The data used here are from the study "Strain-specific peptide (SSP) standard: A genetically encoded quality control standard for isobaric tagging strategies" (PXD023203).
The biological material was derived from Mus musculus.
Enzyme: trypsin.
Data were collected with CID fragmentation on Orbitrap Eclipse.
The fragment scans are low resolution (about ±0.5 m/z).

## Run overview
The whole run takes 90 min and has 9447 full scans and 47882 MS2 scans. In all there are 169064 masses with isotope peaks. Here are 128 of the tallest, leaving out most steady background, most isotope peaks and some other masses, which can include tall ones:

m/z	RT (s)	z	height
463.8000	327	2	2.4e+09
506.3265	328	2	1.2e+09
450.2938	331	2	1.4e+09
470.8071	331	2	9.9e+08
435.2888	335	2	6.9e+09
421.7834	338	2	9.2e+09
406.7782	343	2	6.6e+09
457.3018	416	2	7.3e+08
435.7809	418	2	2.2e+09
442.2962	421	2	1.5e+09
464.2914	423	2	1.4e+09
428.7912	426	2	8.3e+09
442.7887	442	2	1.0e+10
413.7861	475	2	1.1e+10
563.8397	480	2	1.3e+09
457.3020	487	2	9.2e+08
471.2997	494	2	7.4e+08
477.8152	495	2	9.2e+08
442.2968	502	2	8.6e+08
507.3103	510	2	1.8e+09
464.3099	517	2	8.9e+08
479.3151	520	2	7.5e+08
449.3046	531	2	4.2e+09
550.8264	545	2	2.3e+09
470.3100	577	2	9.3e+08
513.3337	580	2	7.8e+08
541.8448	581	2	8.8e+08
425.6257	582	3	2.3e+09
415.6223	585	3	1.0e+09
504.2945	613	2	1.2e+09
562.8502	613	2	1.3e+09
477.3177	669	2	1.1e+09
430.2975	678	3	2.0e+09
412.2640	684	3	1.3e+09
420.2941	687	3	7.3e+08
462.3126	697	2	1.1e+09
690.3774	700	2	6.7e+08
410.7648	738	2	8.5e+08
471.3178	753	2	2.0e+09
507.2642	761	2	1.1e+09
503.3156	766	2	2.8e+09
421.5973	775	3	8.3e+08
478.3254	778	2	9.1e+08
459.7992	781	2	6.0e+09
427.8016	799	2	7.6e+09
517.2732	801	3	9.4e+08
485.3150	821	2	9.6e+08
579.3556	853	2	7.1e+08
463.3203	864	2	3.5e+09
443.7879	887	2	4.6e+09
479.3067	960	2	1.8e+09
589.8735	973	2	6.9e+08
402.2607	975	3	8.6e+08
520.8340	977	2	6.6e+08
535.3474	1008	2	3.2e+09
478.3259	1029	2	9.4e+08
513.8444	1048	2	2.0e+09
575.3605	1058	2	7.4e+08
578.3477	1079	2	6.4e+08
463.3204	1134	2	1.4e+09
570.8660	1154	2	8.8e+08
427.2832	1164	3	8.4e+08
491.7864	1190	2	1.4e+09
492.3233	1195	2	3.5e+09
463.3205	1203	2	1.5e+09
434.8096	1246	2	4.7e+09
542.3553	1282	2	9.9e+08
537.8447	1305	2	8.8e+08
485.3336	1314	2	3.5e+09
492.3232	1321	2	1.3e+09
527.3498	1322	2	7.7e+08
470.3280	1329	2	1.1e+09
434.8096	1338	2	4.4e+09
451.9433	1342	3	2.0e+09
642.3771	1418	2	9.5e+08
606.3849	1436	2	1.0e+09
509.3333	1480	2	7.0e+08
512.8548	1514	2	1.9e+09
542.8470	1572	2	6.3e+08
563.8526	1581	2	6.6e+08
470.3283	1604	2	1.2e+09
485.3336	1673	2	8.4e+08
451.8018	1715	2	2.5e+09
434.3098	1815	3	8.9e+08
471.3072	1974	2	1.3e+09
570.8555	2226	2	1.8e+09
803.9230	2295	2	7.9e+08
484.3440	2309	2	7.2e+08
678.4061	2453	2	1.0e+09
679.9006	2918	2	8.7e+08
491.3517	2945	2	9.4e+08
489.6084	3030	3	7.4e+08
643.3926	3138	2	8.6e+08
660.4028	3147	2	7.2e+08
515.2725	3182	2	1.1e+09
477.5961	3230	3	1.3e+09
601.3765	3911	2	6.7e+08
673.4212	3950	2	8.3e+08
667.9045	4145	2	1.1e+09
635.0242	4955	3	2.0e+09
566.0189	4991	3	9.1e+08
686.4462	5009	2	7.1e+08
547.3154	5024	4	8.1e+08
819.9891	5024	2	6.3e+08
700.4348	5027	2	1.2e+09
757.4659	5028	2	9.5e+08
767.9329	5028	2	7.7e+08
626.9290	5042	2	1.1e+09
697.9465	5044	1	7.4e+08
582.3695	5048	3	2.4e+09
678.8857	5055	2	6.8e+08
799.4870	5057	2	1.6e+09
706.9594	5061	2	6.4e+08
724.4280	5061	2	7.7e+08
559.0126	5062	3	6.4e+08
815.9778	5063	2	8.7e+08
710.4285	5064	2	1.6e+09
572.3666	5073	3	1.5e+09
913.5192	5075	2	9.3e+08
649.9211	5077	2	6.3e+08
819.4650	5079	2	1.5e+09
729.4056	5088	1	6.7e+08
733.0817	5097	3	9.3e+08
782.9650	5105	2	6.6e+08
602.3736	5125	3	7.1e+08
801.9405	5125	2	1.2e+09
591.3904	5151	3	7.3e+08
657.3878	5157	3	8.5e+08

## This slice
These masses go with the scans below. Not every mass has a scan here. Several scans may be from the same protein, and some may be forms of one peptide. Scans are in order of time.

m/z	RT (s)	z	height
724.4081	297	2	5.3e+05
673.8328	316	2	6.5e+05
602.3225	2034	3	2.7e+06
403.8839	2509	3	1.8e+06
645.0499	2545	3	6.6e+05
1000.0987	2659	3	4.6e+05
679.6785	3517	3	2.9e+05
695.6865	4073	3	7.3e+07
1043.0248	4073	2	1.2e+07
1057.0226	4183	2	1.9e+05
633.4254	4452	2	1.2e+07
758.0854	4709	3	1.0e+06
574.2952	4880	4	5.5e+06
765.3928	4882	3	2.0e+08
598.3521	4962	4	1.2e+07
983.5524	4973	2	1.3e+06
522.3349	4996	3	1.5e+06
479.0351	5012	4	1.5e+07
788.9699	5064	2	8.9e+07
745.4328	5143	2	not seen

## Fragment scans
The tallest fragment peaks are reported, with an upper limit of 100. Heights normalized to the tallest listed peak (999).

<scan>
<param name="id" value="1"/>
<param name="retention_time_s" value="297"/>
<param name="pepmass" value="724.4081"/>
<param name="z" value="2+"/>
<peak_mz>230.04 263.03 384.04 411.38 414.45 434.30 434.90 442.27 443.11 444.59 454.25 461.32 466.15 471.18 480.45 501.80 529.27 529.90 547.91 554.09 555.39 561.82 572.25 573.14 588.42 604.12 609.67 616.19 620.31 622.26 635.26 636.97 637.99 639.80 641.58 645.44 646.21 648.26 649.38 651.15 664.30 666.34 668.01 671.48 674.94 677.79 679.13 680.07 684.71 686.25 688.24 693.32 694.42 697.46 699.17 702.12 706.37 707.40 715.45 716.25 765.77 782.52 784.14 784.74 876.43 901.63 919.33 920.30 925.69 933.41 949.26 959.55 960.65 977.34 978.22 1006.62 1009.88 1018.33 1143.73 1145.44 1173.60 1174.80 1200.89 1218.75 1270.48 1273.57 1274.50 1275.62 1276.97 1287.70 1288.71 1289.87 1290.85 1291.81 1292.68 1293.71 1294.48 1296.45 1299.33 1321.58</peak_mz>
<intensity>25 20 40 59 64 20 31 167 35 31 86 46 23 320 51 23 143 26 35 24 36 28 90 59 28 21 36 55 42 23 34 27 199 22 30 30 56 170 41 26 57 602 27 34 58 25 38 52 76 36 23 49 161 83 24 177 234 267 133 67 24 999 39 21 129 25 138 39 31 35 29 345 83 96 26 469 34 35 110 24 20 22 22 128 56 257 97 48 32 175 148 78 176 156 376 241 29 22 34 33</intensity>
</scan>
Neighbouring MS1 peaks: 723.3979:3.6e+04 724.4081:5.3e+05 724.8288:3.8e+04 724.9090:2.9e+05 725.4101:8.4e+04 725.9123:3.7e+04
Leading candidate: [TMTpro]-HSHPLTPAQR (high)
Protein: UDP-glucuronosyltransferase 3A2 (Ugt3a2, Q8JZZ0)
Peak labels:
- b1, 442.27
- b1 M+1, 443.11
- y4-NH3, 454.25
- y4, 471.18
- b2, 529.27
- y5, 572.25
- b3-H2O, 648.26
- b3-H2O M+1, 649.38
- b3, 666.34
- prec-H2O^2, 715.45
- y7, 782.52
- b5, 876.43
- y8, 919.33
- y8 M+1, 920.30
- b6-H2O, 959.55
- b6-H2O M+1, 960.65
- b6, 977.34
- b6 M+1, 978.22
- y9, 1006.62
- b9, 1273.57
- b9 M+1, 1274.50

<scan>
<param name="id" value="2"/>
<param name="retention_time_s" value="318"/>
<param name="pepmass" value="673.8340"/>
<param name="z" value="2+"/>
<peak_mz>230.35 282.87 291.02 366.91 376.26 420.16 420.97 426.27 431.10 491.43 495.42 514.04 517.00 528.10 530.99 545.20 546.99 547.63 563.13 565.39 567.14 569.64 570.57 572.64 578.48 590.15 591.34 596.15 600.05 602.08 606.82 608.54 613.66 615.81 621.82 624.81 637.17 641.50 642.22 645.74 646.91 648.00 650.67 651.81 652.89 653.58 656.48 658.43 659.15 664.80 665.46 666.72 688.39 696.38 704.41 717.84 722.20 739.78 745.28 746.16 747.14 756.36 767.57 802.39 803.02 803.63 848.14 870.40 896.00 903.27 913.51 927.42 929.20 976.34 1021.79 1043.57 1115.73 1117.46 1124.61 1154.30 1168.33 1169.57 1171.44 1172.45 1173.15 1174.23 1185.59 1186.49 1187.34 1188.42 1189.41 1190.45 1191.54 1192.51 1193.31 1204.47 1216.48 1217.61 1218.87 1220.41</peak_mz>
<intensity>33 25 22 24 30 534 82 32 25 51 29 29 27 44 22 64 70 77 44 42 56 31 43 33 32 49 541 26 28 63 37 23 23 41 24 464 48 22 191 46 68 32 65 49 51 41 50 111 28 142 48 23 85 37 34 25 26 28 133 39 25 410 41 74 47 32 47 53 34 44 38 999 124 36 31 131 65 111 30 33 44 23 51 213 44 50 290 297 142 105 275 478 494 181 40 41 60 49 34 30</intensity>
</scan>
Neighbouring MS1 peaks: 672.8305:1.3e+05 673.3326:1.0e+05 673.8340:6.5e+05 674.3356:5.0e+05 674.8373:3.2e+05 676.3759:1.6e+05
Leading candidate: [TMTpro]-DGNPGGPGSER (high)
Protein: U5 small nuclear ribonucleoprotein TSSC4 (Tssc4, Q9JHE7)
Peak labels:
- b1, 420.16
- b1 M+1, 420.97
- y5, 545.20
- b3, 591.34
- y7-NH3, 642.22
- prec-H2O^2, 664.80
- b4, 688.39
- b5, 745.28
- b5 M+1, 746.16
- y8, 756.36
- b6, 802.39
- y9, 870.40
- y10, 927.42
- b9, 1043.57
- b10, 1172.45

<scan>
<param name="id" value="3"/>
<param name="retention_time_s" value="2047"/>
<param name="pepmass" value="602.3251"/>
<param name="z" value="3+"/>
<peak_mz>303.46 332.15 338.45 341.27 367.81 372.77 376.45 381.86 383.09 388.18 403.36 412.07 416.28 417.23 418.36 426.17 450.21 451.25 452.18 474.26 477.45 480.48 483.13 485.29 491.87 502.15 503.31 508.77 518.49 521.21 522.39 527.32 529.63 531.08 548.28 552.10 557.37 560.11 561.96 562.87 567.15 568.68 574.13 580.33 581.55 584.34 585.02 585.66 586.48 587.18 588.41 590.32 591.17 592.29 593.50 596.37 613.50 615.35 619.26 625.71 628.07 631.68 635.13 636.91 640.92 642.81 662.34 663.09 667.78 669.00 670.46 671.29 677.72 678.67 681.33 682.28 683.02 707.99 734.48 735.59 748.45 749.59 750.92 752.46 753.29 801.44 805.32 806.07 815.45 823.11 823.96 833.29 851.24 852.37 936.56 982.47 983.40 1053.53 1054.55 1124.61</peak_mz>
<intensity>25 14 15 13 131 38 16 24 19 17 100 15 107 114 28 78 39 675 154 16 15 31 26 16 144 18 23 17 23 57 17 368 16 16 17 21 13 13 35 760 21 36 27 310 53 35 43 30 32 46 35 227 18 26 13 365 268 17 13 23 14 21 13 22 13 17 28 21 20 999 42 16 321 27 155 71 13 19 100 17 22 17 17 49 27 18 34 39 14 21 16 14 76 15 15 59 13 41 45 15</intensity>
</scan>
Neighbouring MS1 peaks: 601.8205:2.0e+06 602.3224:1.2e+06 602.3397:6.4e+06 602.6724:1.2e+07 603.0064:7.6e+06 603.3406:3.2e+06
Leading candidate: [TMTpro]-ATESSAMAATEK[TMTpro] (high)
Protein: a variant or close relative of NADH dehydrogenase [ubiquinone] 1 alpha subcomplex subunit 7 (Ndufa7, Q9Z1P6)
Peak labels:
- b6-H2O^2, 417.23
- b6^2, 426.17
- y1, 451.25
- y1 M+1, 452.18
- b7^2, 491.87
- b8^2, 527.32
- b9^2, 562.87
- y2, 580.33
- prec-H2O^3, 596.37
- b10^2, 613.50
- b11-H2O^2, 669.00
- b11^2, 677.72
- y3, 681.33
- y3 M+1, 682.28
- y4-H2O, 734.48
- y4-H2O M+1, 735.59
- y4, 752.46
- y4 M+1, 753.29
- b7, 982.47
- b7 M+1, 983.40
- b8, 1053.53

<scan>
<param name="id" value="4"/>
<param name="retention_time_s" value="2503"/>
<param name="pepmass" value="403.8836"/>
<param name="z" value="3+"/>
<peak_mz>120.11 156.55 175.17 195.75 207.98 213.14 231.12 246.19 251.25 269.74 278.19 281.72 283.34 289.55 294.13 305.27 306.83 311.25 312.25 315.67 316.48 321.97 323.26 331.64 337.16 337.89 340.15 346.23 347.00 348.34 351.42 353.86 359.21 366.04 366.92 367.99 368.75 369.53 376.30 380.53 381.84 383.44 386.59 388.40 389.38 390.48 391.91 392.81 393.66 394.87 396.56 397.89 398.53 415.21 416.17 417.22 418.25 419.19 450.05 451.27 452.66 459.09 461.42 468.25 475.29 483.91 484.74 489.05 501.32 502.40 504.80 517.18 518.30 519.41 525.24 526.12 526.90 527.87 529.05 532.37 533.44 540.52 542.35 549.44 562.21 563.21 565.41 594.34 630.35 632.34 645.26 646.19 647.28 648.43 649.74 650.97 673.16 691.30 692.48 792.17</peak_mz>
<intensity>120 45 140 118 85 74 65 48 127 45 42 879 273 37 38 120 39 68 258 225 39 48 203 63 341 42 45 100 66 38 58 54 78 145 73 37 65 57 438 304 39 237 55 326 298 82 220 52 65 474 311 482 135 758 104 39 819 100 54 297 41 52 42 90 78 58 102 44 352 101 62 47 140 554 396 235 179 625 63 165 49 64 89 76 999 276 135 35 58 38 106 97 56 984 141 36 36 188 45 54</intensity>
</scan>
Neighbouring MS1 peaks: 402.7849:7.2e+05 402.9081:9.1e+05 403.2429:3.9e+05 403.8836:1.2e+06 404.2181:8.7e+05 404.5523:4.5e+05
Leading candidate: [TMTpro]-ITEFCHR (high)
Protein: Protein disulfide-isomerase (P4hb, P09103)
Peak labels:
- Imm-F, 120.11
- y1, 175.17
- y4^2, 281.72
- y2, 312.25
- y5^2, 346.23
- y6^2, 396.56
- prec-H2O^3, 397.89
- y3, 415.21
- y3 M+1, 416.17
- b1, 418.25
- b1 M+1, 419.19
- b2-H2O, 501.32
- b2-H2O M+1, 502.40
- b6^2, 518.30
- b2, 519.41
- y4, 562.21
- y4 M+1, 563.21
- b3, 648.43
- y5, 691.30
- y5 M+1, 692.48

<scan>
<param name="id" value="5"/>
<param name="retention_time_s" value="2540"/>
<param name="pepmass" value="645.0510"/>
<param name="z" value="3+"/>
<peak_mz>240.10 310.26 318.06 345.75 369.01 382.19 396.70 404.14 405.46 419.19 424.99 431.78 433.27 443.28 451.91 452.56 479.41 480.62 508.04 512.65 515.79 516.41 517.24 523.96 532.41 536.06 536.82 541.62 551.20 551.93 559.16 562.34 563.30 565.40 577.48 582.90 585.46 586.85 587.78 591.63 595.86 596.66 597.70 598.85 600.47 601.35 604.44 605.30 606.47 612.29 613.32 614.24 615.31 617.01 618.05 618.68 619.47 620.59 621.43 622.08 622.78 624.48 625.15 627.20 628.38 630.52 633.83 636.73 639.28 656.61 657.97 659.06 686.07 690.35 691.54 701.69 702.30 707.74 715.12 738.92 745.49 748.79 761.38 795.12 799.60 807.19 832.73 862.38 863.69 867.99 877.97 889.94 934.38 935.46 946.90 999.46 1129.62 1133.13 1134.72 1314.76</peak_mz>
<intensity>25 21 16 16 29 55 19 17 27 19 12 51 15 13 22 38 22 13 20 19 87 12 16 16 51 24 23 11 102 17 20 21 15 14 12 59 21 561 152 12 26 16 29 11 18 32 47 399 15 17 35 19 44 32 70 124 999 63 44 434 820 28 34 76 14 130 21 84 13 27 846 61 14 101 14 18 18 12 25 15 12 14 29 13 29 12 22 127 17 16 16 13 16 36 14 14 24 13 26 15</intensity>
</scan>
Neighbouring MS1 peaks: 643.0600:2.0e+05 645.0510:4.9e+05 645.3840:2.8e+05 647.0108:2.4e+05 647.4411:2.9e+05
Leading candidate: [TMTpro]-AAATTAAPAAAAAPAK[TMTpro] (medium)
Protein: Large ribosomal subunit protein uL10 (Rplp0, P14869), if the peptide is right
Peak labels:
- b9^2, 515.79
- b10^2, 551.20
- b11^2, 586.85
- y3, 619.47
- y3 M+1, 620.59
- b12^2, 622.78
- y12^2 or b13^2, 657.97
- y4, 690.35
- y4 M+1, 691.54
- y5, 761.38
- b7, 862.38

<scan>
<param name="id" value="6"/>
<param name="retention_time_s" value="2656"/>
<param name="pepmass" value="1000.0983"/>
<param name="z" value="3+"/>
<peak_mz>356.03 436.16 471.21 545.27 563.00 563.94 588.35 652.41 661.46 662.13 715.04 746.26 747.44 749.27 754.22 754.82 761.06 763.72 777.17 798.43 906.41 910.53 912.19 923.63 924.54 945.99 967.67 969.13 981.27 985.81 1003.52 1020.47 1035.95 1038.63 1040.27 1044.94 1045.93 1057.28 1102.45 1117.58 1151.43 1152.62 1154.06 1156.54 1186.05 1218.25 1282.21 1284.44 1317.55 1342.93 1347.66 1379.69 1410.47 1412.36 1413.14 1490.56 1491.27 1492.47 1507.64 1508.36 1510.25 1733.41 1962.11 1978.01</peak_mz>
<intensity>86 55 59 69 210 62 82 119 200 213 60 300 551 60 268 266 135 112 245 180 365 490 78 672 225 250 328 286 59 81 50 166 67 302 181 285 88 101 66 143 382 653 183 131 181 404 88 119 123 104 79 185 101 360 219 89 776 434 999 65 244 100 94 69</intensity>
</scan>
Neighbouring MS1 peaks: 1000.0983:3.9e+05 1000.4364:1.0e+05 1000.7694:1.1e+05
Leading candidate: [TMTpro]-NNDVYQNPEEPEDEDEDVQMER (high)
Protein: ABC-type organic anion transporter ABCA8B (Abca8b, Q8K440)
Peak labels:
- y4-H2O, 545.27
- y4, 563.00
- y4 M+1, 563.94
- y5, 662.13
- y12^2, 746.26
- b4, 747.44
- y6, 777.17
- y7, 906.41
- b5, 910.53
- y15^2, 923.63
- y8-H2O, 1003.52
- b6-H2O, 1020.47
- y17-H2O^2, 1035.95
- b6, 1038.63
- y17^2, 1044.94
- b16-H2O^2, 1102.45
- y18-H2O^2, 1117.58
- b7, 1152.62
- b18^2, 1218.25
- b21^2, 1412.36
- b10-NH3, 1490.56
- y12, 1491.27
- b10, 1507.64
- b14, 1978.01

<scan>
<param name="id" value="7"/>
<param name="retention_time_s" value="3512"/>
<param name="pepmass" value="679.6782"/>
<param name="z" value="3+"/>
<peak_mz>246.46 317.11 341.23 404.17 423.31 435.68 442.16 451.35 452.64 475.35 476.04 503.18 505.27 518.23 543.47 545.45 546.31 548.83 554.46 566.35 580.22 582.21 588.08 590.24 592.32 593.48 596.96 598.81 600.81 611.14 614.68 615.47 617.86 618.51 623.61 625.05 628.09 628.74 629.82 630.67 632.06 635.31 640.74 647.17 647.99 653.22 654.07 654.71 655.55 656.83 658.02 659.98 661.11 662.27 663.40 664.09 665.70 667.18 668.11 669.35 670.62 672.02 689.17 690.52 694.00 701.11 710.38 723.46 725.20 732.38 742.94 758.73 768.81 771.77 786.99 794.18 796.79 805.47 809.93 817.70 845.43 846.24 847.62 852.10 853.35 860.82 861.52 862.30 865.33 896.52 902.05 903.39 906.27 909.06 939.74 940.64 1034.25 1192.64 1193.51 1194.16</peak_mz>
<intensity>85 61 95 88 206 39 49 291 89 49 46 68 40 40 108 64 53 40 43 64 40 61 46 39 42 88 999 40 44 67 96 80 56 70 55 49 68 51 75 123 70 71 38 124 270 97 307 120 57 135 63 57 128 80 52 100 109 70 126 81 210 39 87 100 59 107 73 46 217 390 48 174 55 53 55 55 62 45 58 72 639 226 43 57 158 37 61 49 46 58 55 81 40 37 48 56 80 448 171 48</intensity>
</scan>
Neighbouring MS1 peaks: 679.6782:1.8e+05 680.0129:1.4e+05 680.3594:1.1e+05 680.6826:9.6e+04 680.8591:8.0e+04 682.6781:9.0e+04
Leading candidate: [TMTpro]-VAAEGLPDQYADGEAAR (high)
Protein: Glycine N-methyltransferase (Gnmt, Q9QXF8)
Peak labels:
- y3, 317.11
- b1, 404.17
- b2, 475.35
- y5, 503.18
- b9^2, 593.48
- y11^2, 596.96
- y12^2, 653.22
- y7, 689.17
- b5, 732.38
- b6, 845.43
- b6 M+1, 846.24
- y11, 1192.64
- y11 M+1, 1193.51

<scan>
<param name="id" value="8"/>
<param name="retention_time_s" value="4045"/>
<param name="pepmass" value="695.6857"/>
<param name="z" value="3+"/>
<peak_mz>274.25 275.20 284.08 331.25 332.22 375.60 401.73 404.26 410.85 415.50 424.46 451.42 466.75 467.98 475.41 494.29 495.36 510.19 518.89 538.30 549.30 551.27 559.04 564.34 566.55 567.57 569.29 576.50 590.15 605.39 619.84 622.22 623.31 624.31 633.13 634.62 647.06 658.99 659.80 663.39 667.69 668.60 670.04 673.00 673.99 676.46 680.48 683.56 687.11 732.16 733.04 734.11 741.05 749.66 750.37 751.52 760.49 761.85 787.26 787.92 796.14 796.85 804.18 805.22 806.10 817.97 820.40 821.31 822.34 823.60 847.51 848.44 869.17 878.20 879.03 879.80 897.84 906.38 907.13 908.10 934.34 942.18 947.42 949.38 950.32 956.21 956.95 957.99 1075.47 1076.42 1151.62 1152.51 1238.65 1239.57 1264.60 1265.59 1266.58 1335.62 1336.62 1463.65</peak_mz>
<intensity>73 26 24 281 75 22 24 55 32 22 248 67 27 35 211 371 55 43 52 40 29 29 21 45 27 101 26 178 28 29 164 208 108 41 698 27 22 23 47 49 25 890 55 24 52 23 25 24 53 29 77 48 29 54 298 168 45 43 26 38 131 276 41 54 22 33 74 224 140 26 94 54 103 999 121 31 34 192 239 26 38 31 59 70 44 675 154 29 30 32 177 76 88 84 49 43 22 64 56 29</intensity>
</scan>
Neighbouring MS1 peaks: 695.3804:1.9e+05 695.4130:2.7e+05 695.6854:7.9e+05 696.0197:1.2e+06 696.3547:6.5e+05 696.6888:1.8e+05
Leading candidate: [TMTpro]-VDATEESDLAQQYGVR (high)
Protein: Protein disulfide-isomerase (P4hb, P09103)
Peak labels:
- y2, 274.25
- y3, 331.25
- b1, 404.26
- y8^2, 467.98
- b6^2, 475.41
- y4, 494.29
- y4 M+1, 495.36
- b8-H2O^2, 567.57
- b8^2, 576.50
- y5, 622.22
- y5 M+1, 623.31
- b9^2 or y11^2, 633.13
- b10^2, 668.60
- y6, 750.37
- y6 M+1, 751.52
- b12^2, 796.85
- b5, 820.40
- y7, 821.31
- y7 M+1, 822.34
- b13-H2O^2, 869.17
- b13^2, 878.20
- b14^2, 906.38
- b6, 949.38
- b6 M+1, 950.32
- b15^2, 956.21
- b8, 1151.62
- b8 M+1, 1152.51
- b9, 1264.60
- b10, 1335.62
- b10 M+1, 1336.62
- b11, 1463.65

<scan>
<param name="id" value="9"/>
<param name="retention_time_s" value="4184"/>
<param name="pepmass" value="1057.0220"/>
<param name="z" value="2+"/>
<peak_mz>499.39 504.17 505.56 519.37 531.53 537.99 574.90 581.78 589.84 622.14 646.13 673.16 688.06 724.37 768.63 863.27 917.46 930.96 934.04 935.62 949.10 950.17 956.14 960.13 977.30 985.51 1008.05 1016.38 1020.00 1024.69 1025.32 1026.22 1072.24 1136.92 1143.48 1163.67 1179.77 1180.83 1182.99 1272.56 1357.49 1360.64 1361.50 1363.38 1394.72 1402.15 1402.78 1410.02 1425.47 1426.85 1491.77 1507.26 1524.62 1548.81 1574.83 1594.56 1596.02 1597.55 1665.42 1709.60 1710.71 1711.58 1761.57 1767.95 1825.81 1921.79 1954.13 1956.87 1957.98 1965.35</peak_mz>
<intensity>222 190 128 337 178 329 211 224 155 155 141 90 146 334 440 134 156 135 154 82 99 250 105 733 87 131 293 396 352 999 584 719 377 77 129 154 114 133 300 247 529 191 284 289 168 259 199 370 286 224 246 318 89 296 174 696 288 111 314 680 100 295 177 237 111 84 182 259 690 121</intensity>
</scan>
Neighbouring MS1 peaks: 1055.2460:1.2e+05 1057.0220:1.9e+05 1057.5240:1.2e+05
Leading candidate: [TMTpro]-VDAT[Formyl]EESDLAQQYGVR (very low)
Protein: Protein disulfide-isomerase (P4hb, P09103), if the peptide is right
Peak labels:
- b2, 519.37
- y5, 622.14
- b6, 977.30
- b10, 1363.38
- y12, 1394.72
- b11, 1491.77
- y14, 1594.56
- y15, 1709.60
- y15 M+1, 1710.71
- b15-NH3, 1921.79

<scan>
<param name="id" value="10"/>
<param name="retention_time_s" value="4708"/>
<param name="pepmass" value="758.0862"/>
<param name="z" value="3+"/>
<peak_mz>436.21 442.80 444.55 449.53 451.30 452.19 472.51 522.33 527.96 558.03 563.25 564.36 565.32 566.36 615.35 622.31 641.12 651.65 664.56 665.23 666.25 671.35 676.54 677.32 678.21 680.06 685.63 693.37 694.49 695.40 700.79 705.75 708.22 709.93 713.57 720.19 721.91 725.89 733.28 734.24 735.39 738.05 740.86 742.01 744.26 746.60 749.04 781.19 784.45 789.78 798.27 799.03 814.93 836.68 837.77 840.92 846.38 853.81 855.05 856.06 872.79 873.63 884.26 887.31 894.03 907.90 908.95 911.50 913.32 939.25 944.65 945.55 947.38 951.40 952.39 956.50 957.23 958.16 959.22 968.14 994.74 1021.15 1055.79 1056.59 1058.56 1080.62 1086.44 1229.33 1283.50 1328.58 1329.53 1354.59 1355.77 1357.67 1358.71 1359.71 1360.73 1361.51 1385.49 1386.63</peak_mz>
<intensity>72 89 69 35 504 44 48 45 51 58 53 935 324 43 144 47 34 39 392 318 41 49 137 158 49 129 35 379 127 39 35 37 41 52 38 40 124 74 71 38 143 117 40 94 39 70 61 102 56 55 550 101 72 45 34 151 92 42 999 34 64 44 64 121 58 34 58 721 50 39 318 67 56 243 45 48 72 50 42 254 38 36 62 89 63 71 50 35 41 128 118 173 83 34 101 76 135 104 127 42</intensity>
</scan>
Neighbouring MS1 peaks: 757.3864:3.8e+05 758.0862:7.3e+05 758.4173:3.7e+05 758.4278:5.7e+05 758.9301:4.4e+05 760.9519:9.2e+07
Leading candidate: [TMTpro]-HNEET[Formyl]GDNVGPLIIK[TMTpro] (medium)
Protein: CDGSH iron-sulfur domain-containing protein 1 (Cisd1, Q91WS0), if the peptide is right
Peak labels:
- y1, 451.30
- y1 M+1, 452.19
- y7^2, 522.33
- y2, 564.36
- y2 M+1, 565.32
- b8^2, 615.35
- b9^2, 664.56
- y3, 677.32
- y3 M+1, 678.21
- b10^2, 693.37
- b11^2, 742.01
- b12^2, 798.27
- b13-NH3^2 or b13-H2O^2, 846.38
- b13^2, 855.05
- b14^2, 911.50
- y6, 944.65
- y6 M+1, 945.55
- b9, 1328.58
- b9 M+1, 1329.53
- b10, 1385.49
- b10 M+1, 1386.63

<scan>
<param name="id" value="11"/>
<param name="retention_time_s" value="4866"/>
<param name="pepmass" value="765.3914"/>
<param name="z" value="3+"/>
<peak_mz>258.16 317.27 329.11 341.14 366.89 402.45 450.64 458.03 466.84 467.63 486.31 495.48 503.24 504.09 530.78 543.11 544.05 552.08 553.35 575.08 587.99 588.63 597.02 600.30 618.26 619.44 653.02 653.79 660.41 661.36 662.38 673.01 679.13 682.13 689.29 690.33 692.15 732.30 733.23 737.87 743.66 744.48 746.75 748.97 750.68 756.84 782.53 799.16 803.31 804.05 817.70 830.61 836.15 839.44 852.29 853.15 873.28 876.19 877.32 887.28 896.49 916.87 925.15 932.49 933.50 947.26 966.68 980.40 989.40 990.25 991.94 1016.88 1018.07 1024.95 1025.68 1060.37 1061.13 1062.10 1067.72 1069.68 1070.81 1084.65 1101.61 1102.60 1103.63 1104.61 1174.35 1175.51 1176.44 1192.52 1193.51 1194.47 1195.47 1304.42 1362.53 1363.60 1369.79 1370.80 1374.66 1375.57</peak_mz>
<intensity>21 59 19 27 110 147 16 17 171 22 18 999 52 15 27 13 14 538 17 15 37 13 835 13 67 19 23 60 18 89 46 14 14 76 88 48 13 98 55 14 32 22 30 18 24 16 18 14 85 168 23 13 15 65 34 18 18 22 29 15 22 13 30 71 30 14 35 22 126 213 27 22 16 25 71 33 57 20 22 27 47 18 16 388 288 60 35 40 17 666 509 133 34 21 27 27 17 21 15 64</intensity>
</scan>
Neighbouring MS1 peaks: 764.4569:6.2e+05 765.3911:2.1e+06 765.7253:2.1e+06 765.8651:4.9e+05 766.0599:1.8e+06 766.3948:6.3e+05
Relative to scan 7, the neutral mass is about 257.14 Da heavier. Shared peaks include scan 7's y3, y5, y7, y11 and y11^2. Shifted by that mass: scan 7's b1 to 661.36 (b4 here), b2 to 732.30 (b5 here), b6 to 1102.60 (b9 here).
Leading candidate: [TMTpro]-SLGVAAEGLPDQYADGEAAR (high)
Protein: Glycine N-methyltransferase (Gnmt, Q9QXF8)
Peak labels:
- y3, 317.27
- b5^2, 366.89
- b6^2, 402.45
- b7^2, 466.84
- b8^2, 495.48
- y5, 503.24
- y5 M+1, 504.09
- b9^2, 552.08
- y11^2, 597.02
- y6, 618.26
- y6 M+1, 619.44
- b4, 661.36
- b4 M+1, 662.38
- y7, 689.29
- y7 M+1, 690.33
- b5, 732.30
- b5 M+1, 733.23
- b13^2 or b6, 803.31
- y8, 852.29
- y8 M+1, 853.15
- b15^2, 896.49
- b7, 932.49
- b7 M+1, 933.50
- y9, 980.40
- b17^2 or b8, 989.40
- b18^2, 1024.95
- b9, 1102.60
- b9 M+1, 1103.63
- y11, 1192.52
- y11 M+1, 1193.51
- y13, 1362.53
- y13 M+1, 1363.60

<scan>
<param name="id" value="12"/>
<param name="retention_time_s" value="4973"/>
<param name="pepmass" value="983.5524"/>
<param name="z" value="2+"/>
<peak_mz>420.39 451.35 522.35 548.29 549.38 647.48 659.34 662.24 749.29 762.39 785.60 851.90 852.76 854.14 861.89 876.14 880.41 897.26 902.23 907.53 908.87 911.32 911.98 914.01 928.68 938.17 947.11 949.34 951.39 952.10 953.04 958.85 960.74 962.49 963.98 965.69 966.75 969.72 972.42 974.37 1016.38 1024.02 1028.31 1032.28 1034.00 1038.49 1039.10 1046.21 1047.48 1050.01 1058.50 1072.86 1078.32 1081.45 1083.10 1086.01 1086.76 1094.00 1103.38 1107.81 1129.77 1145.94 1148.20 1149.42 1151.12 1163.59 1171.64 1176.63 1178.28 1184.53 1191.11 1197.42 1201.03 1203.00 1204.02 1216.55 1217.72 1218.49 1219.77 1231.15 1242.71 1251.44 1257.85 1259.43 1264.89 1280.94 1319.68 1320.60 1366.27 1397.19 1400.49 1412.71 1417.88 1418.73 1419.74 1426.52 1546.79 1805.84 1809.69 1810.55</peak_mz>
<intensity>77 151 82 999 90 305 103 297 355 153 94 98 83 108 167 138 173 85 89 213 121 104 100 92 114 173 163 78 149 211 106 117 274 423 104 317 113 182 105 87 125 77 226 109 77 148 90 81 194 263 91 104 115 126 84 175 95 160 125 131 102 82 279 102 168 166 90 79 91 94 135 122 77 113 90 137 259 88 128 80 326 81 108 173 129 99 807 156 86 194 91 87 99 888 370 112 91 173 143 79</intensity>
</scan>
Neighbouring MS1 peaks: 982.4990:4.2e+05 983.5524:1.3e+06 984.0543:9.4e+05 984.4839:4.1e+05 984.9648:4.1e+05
Leading candidate: [TMTpro]-DEISPSLSADVPK[TMTpro] (high)
Protein: Ethanolamine kinase 2 (Etnk2, A7MCT6)
Peak labels:
- b1, 420.39
- y1, 451.35
- y2, 548.29
- y3, 647.48
- b3, 662.24
- b4, 749.29
- y4, 762.39
- a9, 1176.63
- y9, 1217.72
- b10, 1319.68
- b10 M+1, 1320.60
- y11, 1417.88
- b11, 1418.73
- b11 M+1, 1419.74
- y12, 1546.79

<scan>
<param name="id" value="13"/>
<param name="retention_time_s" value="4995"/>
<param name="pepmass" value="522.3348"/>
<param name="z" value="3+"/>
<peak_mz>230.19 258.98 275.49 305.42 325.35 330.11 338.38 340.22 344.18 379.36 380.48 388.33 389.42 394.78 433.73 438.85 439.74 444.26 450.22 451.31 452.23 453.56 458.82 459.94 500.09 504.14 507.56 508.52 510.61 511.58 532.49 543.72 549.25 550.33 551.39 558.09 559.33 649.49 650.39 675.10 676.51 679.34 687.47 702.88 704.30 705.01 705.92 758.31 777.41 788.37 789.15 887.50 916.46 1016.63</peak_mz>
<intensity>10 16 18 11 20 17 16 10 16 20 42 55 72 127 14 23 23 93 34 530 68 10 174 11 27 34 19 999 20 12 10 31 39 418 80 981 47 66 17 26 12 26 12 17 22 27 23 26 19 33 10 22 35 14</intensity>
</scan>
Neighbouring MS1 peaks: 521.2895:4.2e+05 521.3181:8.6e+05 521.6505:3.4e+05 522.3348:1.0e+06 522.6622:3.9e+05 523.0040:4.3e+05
Leading candidate: [TMTpro]-IQEIQVVK[TMTpro] (high)
Protein: Large ribosomal subunit protein bL19m (Mrpl19, Q9D338)
Peak labels:
- y4^2, 389.42
- b4^2, 394.78
- y1, 451.31
- y1 M+1, 452.23
- b5^2, 458.82
- b6^2, 508.52
- y2, 550.33
- y2 M+1, 551.39
- b7^2, 558.09
- y3, 649.49
- y3 M+1, 650.39
- b4, 788.37
- b5, 916.46

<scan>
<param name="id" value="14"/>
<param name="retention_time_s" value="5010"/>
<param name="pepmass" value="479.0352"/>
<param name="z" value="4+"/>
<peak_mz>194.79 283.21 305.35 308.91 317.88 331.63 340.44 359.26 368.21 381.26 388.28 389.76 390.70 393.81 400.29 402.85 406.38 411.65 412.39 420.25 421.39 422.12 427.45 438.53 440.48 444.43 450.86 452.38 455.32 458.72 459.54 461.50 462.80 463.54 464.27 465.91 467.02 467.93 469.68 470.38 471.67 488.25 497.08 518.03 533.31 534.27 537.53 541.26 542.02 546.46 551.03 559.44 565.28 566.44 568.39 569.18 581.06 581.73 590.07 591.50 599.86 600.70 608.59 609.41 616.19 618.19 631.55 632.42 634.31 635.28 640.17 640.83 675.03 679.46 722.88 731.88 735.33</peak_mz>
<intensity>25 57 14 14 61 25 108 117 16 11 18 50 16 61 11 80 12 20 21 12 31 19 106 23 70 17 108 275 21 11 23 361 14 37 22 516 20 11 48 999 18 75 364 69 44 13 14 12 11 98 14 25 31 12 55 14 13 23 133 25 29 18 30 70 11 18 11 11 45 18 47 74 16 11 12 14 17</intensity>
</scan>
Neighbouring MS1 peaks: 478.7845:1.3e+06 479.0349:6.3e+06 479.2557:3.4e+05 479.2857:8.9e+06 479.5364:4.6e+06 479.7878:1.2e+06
Leading candidate: [TMTpro]-DITTSVLTVNNK[TMTpro] (high)
Protein: Glycine N-methyltransferase (Gnmt, Q9QXF8)
Peak labels:
- y3^2, 340.44
- b6-H2O^2, 452.38
- b6^2, 461.50
- y6^2, 497.08
- b2, 533.31
- b2 M+1, 534.27
- y7^2, 546.46
- y2, 565.28
- y2 M+1, 566.44
- y8^2, 590.07
- b3, 634.31
- b3 M+1, 635.28

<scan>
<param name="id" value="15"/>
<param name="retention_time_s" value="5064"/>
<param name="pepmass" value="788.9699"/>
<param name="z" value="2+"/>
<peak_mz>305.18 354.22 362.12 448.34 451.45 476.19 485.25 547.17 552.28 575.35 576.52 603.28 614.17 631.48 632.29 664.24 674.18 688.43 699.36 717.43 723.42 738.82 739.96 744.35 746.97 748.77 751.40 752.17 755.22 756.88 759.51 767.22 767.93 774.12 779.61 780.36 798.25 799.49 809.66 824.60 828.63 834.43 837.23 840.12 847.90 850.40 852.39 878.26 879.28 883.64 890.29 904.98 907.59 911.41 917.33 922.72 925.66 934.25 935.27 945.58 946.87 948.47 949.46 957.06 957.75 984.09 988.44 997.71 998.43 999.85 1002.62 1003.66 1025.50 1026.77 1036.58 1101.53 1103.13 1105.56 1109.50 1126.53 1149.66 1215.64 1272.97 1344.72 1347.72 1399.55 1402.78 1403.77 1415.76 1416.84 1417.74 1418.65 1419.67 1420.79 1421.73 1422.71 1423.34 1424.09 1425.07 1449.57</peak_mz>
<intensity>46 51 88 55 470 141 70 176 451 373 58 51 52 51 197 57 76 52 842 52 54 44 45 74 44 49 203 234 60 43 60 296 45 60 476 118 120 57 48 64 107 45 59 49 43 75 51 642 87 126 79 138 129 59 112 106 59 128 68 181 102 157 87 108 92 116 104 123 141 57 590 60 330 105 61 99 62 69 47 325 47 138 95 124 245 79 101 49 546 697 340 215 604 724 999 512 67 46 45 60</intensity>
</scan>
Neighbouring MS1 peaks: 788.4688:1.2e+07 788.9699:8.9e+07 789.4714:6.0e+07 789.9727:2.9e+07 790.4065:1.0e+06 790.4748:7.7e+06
Leading candidate: [TMTpro]-GNVGFVFTK[TMTpro] (high)
Protein: Large ribosomal subunit protein uL10 (Rplp0, P14869)
Peak labels:
- b1, 362.12
- a2, 448.34
- y1, 451.45
- b2, 476.19
- a3, 547.17
- y2, 552.28
- b3, 575.35
- b3 M+1, 576.52
- b4-H2O, 614.17
- b4, 632.29
- y3, 699.36
- a5, 751.40
- y4, 798.25
- a6, 850.40
- b6, 878.26
- b6 M+1, 879.28
- y5, 945.58
- y6, 1002.62
- y6 M+1, 1003.66
- b7, 1025.50
- y7, 1101.53
- b8-NH3, 1109.50
- b8, 1126.53
- y8, 1215.64

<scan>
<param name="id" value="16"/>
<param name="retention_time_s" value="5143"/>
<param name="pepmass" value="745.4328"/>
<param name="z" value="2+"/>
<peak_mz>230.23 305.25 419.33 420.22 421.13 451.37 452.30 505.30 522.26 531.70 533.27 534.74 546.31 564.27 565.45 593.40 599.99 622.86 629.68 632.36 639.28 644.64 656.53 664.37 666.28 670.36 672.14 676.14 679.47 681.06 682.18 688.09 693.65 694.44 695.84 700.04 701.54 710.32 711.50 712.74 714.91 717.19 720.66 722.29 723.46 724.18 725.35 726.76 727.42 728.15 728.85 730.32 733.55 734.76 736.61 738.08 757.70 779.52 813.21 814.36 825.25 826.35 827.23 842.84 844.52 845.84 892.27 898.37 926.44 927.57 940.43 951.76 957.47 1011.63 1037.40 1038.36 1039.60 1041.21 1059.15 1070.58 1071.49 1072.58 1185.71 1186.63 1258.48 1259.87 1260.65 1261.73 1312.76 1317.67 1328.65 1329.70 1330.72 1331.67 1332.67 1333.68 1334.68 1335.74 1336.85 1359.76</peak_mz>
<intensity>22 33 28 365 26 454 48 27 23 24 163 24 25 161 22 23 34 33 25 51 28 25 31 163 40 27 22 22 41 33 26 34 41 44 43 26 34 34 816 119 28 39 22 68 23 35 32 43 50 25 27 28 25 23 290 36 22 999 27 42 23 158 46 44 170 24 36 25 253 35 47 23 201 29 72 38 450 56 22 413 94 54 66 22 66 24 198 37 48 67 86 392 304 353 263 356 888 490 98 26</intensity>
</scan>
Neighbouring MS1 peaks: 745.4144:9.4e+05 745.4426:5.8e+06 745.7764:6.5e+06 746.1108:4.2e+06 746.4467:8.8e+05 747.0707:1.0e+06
Leading candidate: [TMTpro]-DIMDFLK[TMTpro] (high)
Protein: UDP-glucuronosyltransferase 3A2 (Ugt3a2, Q8JZZ0)
Peak labels:
- b1, 420.22
- b1 M+1, 421.13
- y1, 451.37
- y1 M+1, 452.30
- a2, 505.30
- b2, 533.27
- y2, 564.27
- y2 M+1, 565.45
- b3, 664.37
- y3-NH3, 694.44
- y3, 711.50
- prec-H2O^2, 736.61
- b4, 779.52
- y4, 826.35
- y4 M+1, 827.23
- b5, 926.44
- b5 M+1, 927.57
- y5, 957.47
- b6, 1039.60
- y6, 1070.58
- y6 M+1, 1071.49

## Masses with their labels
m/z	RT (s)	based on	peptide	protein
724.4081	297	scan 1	[TMTpro]-HSHPLTPAQR	Ugt3a2
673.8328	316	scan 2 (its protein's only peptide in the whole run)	[TMTpro]-DGNPGGPGSER	Tssc4 (rests on one peptide)
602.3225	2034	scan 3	[TMTpro]-ATESSAMAATEK[TMTpro]	a variant or close relative of Ndufa7
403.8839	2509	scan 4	[TMTpro]-ITEFCHR	P4hb
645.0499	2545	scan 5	[TMTpro]-AAATTAAPAAAAAPAK[TMTpro] (uncertain)	Rplp0, if the peptide is right
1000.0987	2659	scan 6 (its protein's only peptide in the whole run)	[TMTpro]-NNDVYQNPEEPEDEDEDVQMER	Abca8b (rests on one peptide)
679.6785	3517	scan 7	[TMTpro]-VAAEGLPDQYADGEAAR	Gnmt
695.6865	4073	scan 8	[TMTpro]-VDATEESDLAQQYGVR	P4hb
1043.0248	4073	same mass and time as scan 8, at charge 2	[TMTpro]-VDATEESDLAQQYGVR	P4hb
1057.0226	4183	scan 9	[TMTpro]-VDAT[Formyl]EESDLAQQYGVR (only a guess)	P4hb, if the peptide is right
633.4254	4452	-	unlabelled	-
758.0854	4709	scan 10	[TMTpro]-HNEET[Formyl]GDNVGPLIIK[TMTpro] (uncertain)	Cisd1, if the peptide is right
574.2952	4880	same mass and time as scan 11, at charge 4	[TMTpro]-SLGVAAEGLPDQYADGEAAR	Gnmt
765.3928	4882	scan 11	[TMTpro]-SLGVAAEGLPDQYADGEAAR	Gnmt
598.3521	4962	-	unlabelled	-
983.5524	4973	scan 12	[TMTpro]-DEISPSLSADVPK[TMTpro]	Etnk2
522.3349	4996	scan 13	[TMTpro]-IQEIQVVK[TMTpro]	Mrpl19
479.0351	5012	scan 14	[TMTpro]-DITTSVLTVNNK[TMTpro]	Gnmt
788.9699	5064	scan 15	[TMTpro]-GNVGFVFTK[TMTpro]	Rplp0
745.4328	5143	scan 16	[TMTpro]-DIMDFLK[TMTpro]	Ugt3a2

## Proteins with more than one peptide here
- Scans 1 and 16: 2 peptides of UDP-glucuronosyltransferase 3A2 (Ugt3a2, Q8JZZ0). These scans cover residues 128-134 and 445-454 of its 523 residues.
- Scans 4 and 8: 2 peptides of Protein disulfide-isomerase (P4hb, P09103). These scans cover residues 84-99 and 341-347 of its 509 residues. Scan 9 may belong here too.
- Scans 7, 11 and 14: 3 peptides of Glycine N-methyltransferase (Gnmt, Q9QXF8). These scans cover residues 10-29 and 202-213 of its 293 residues.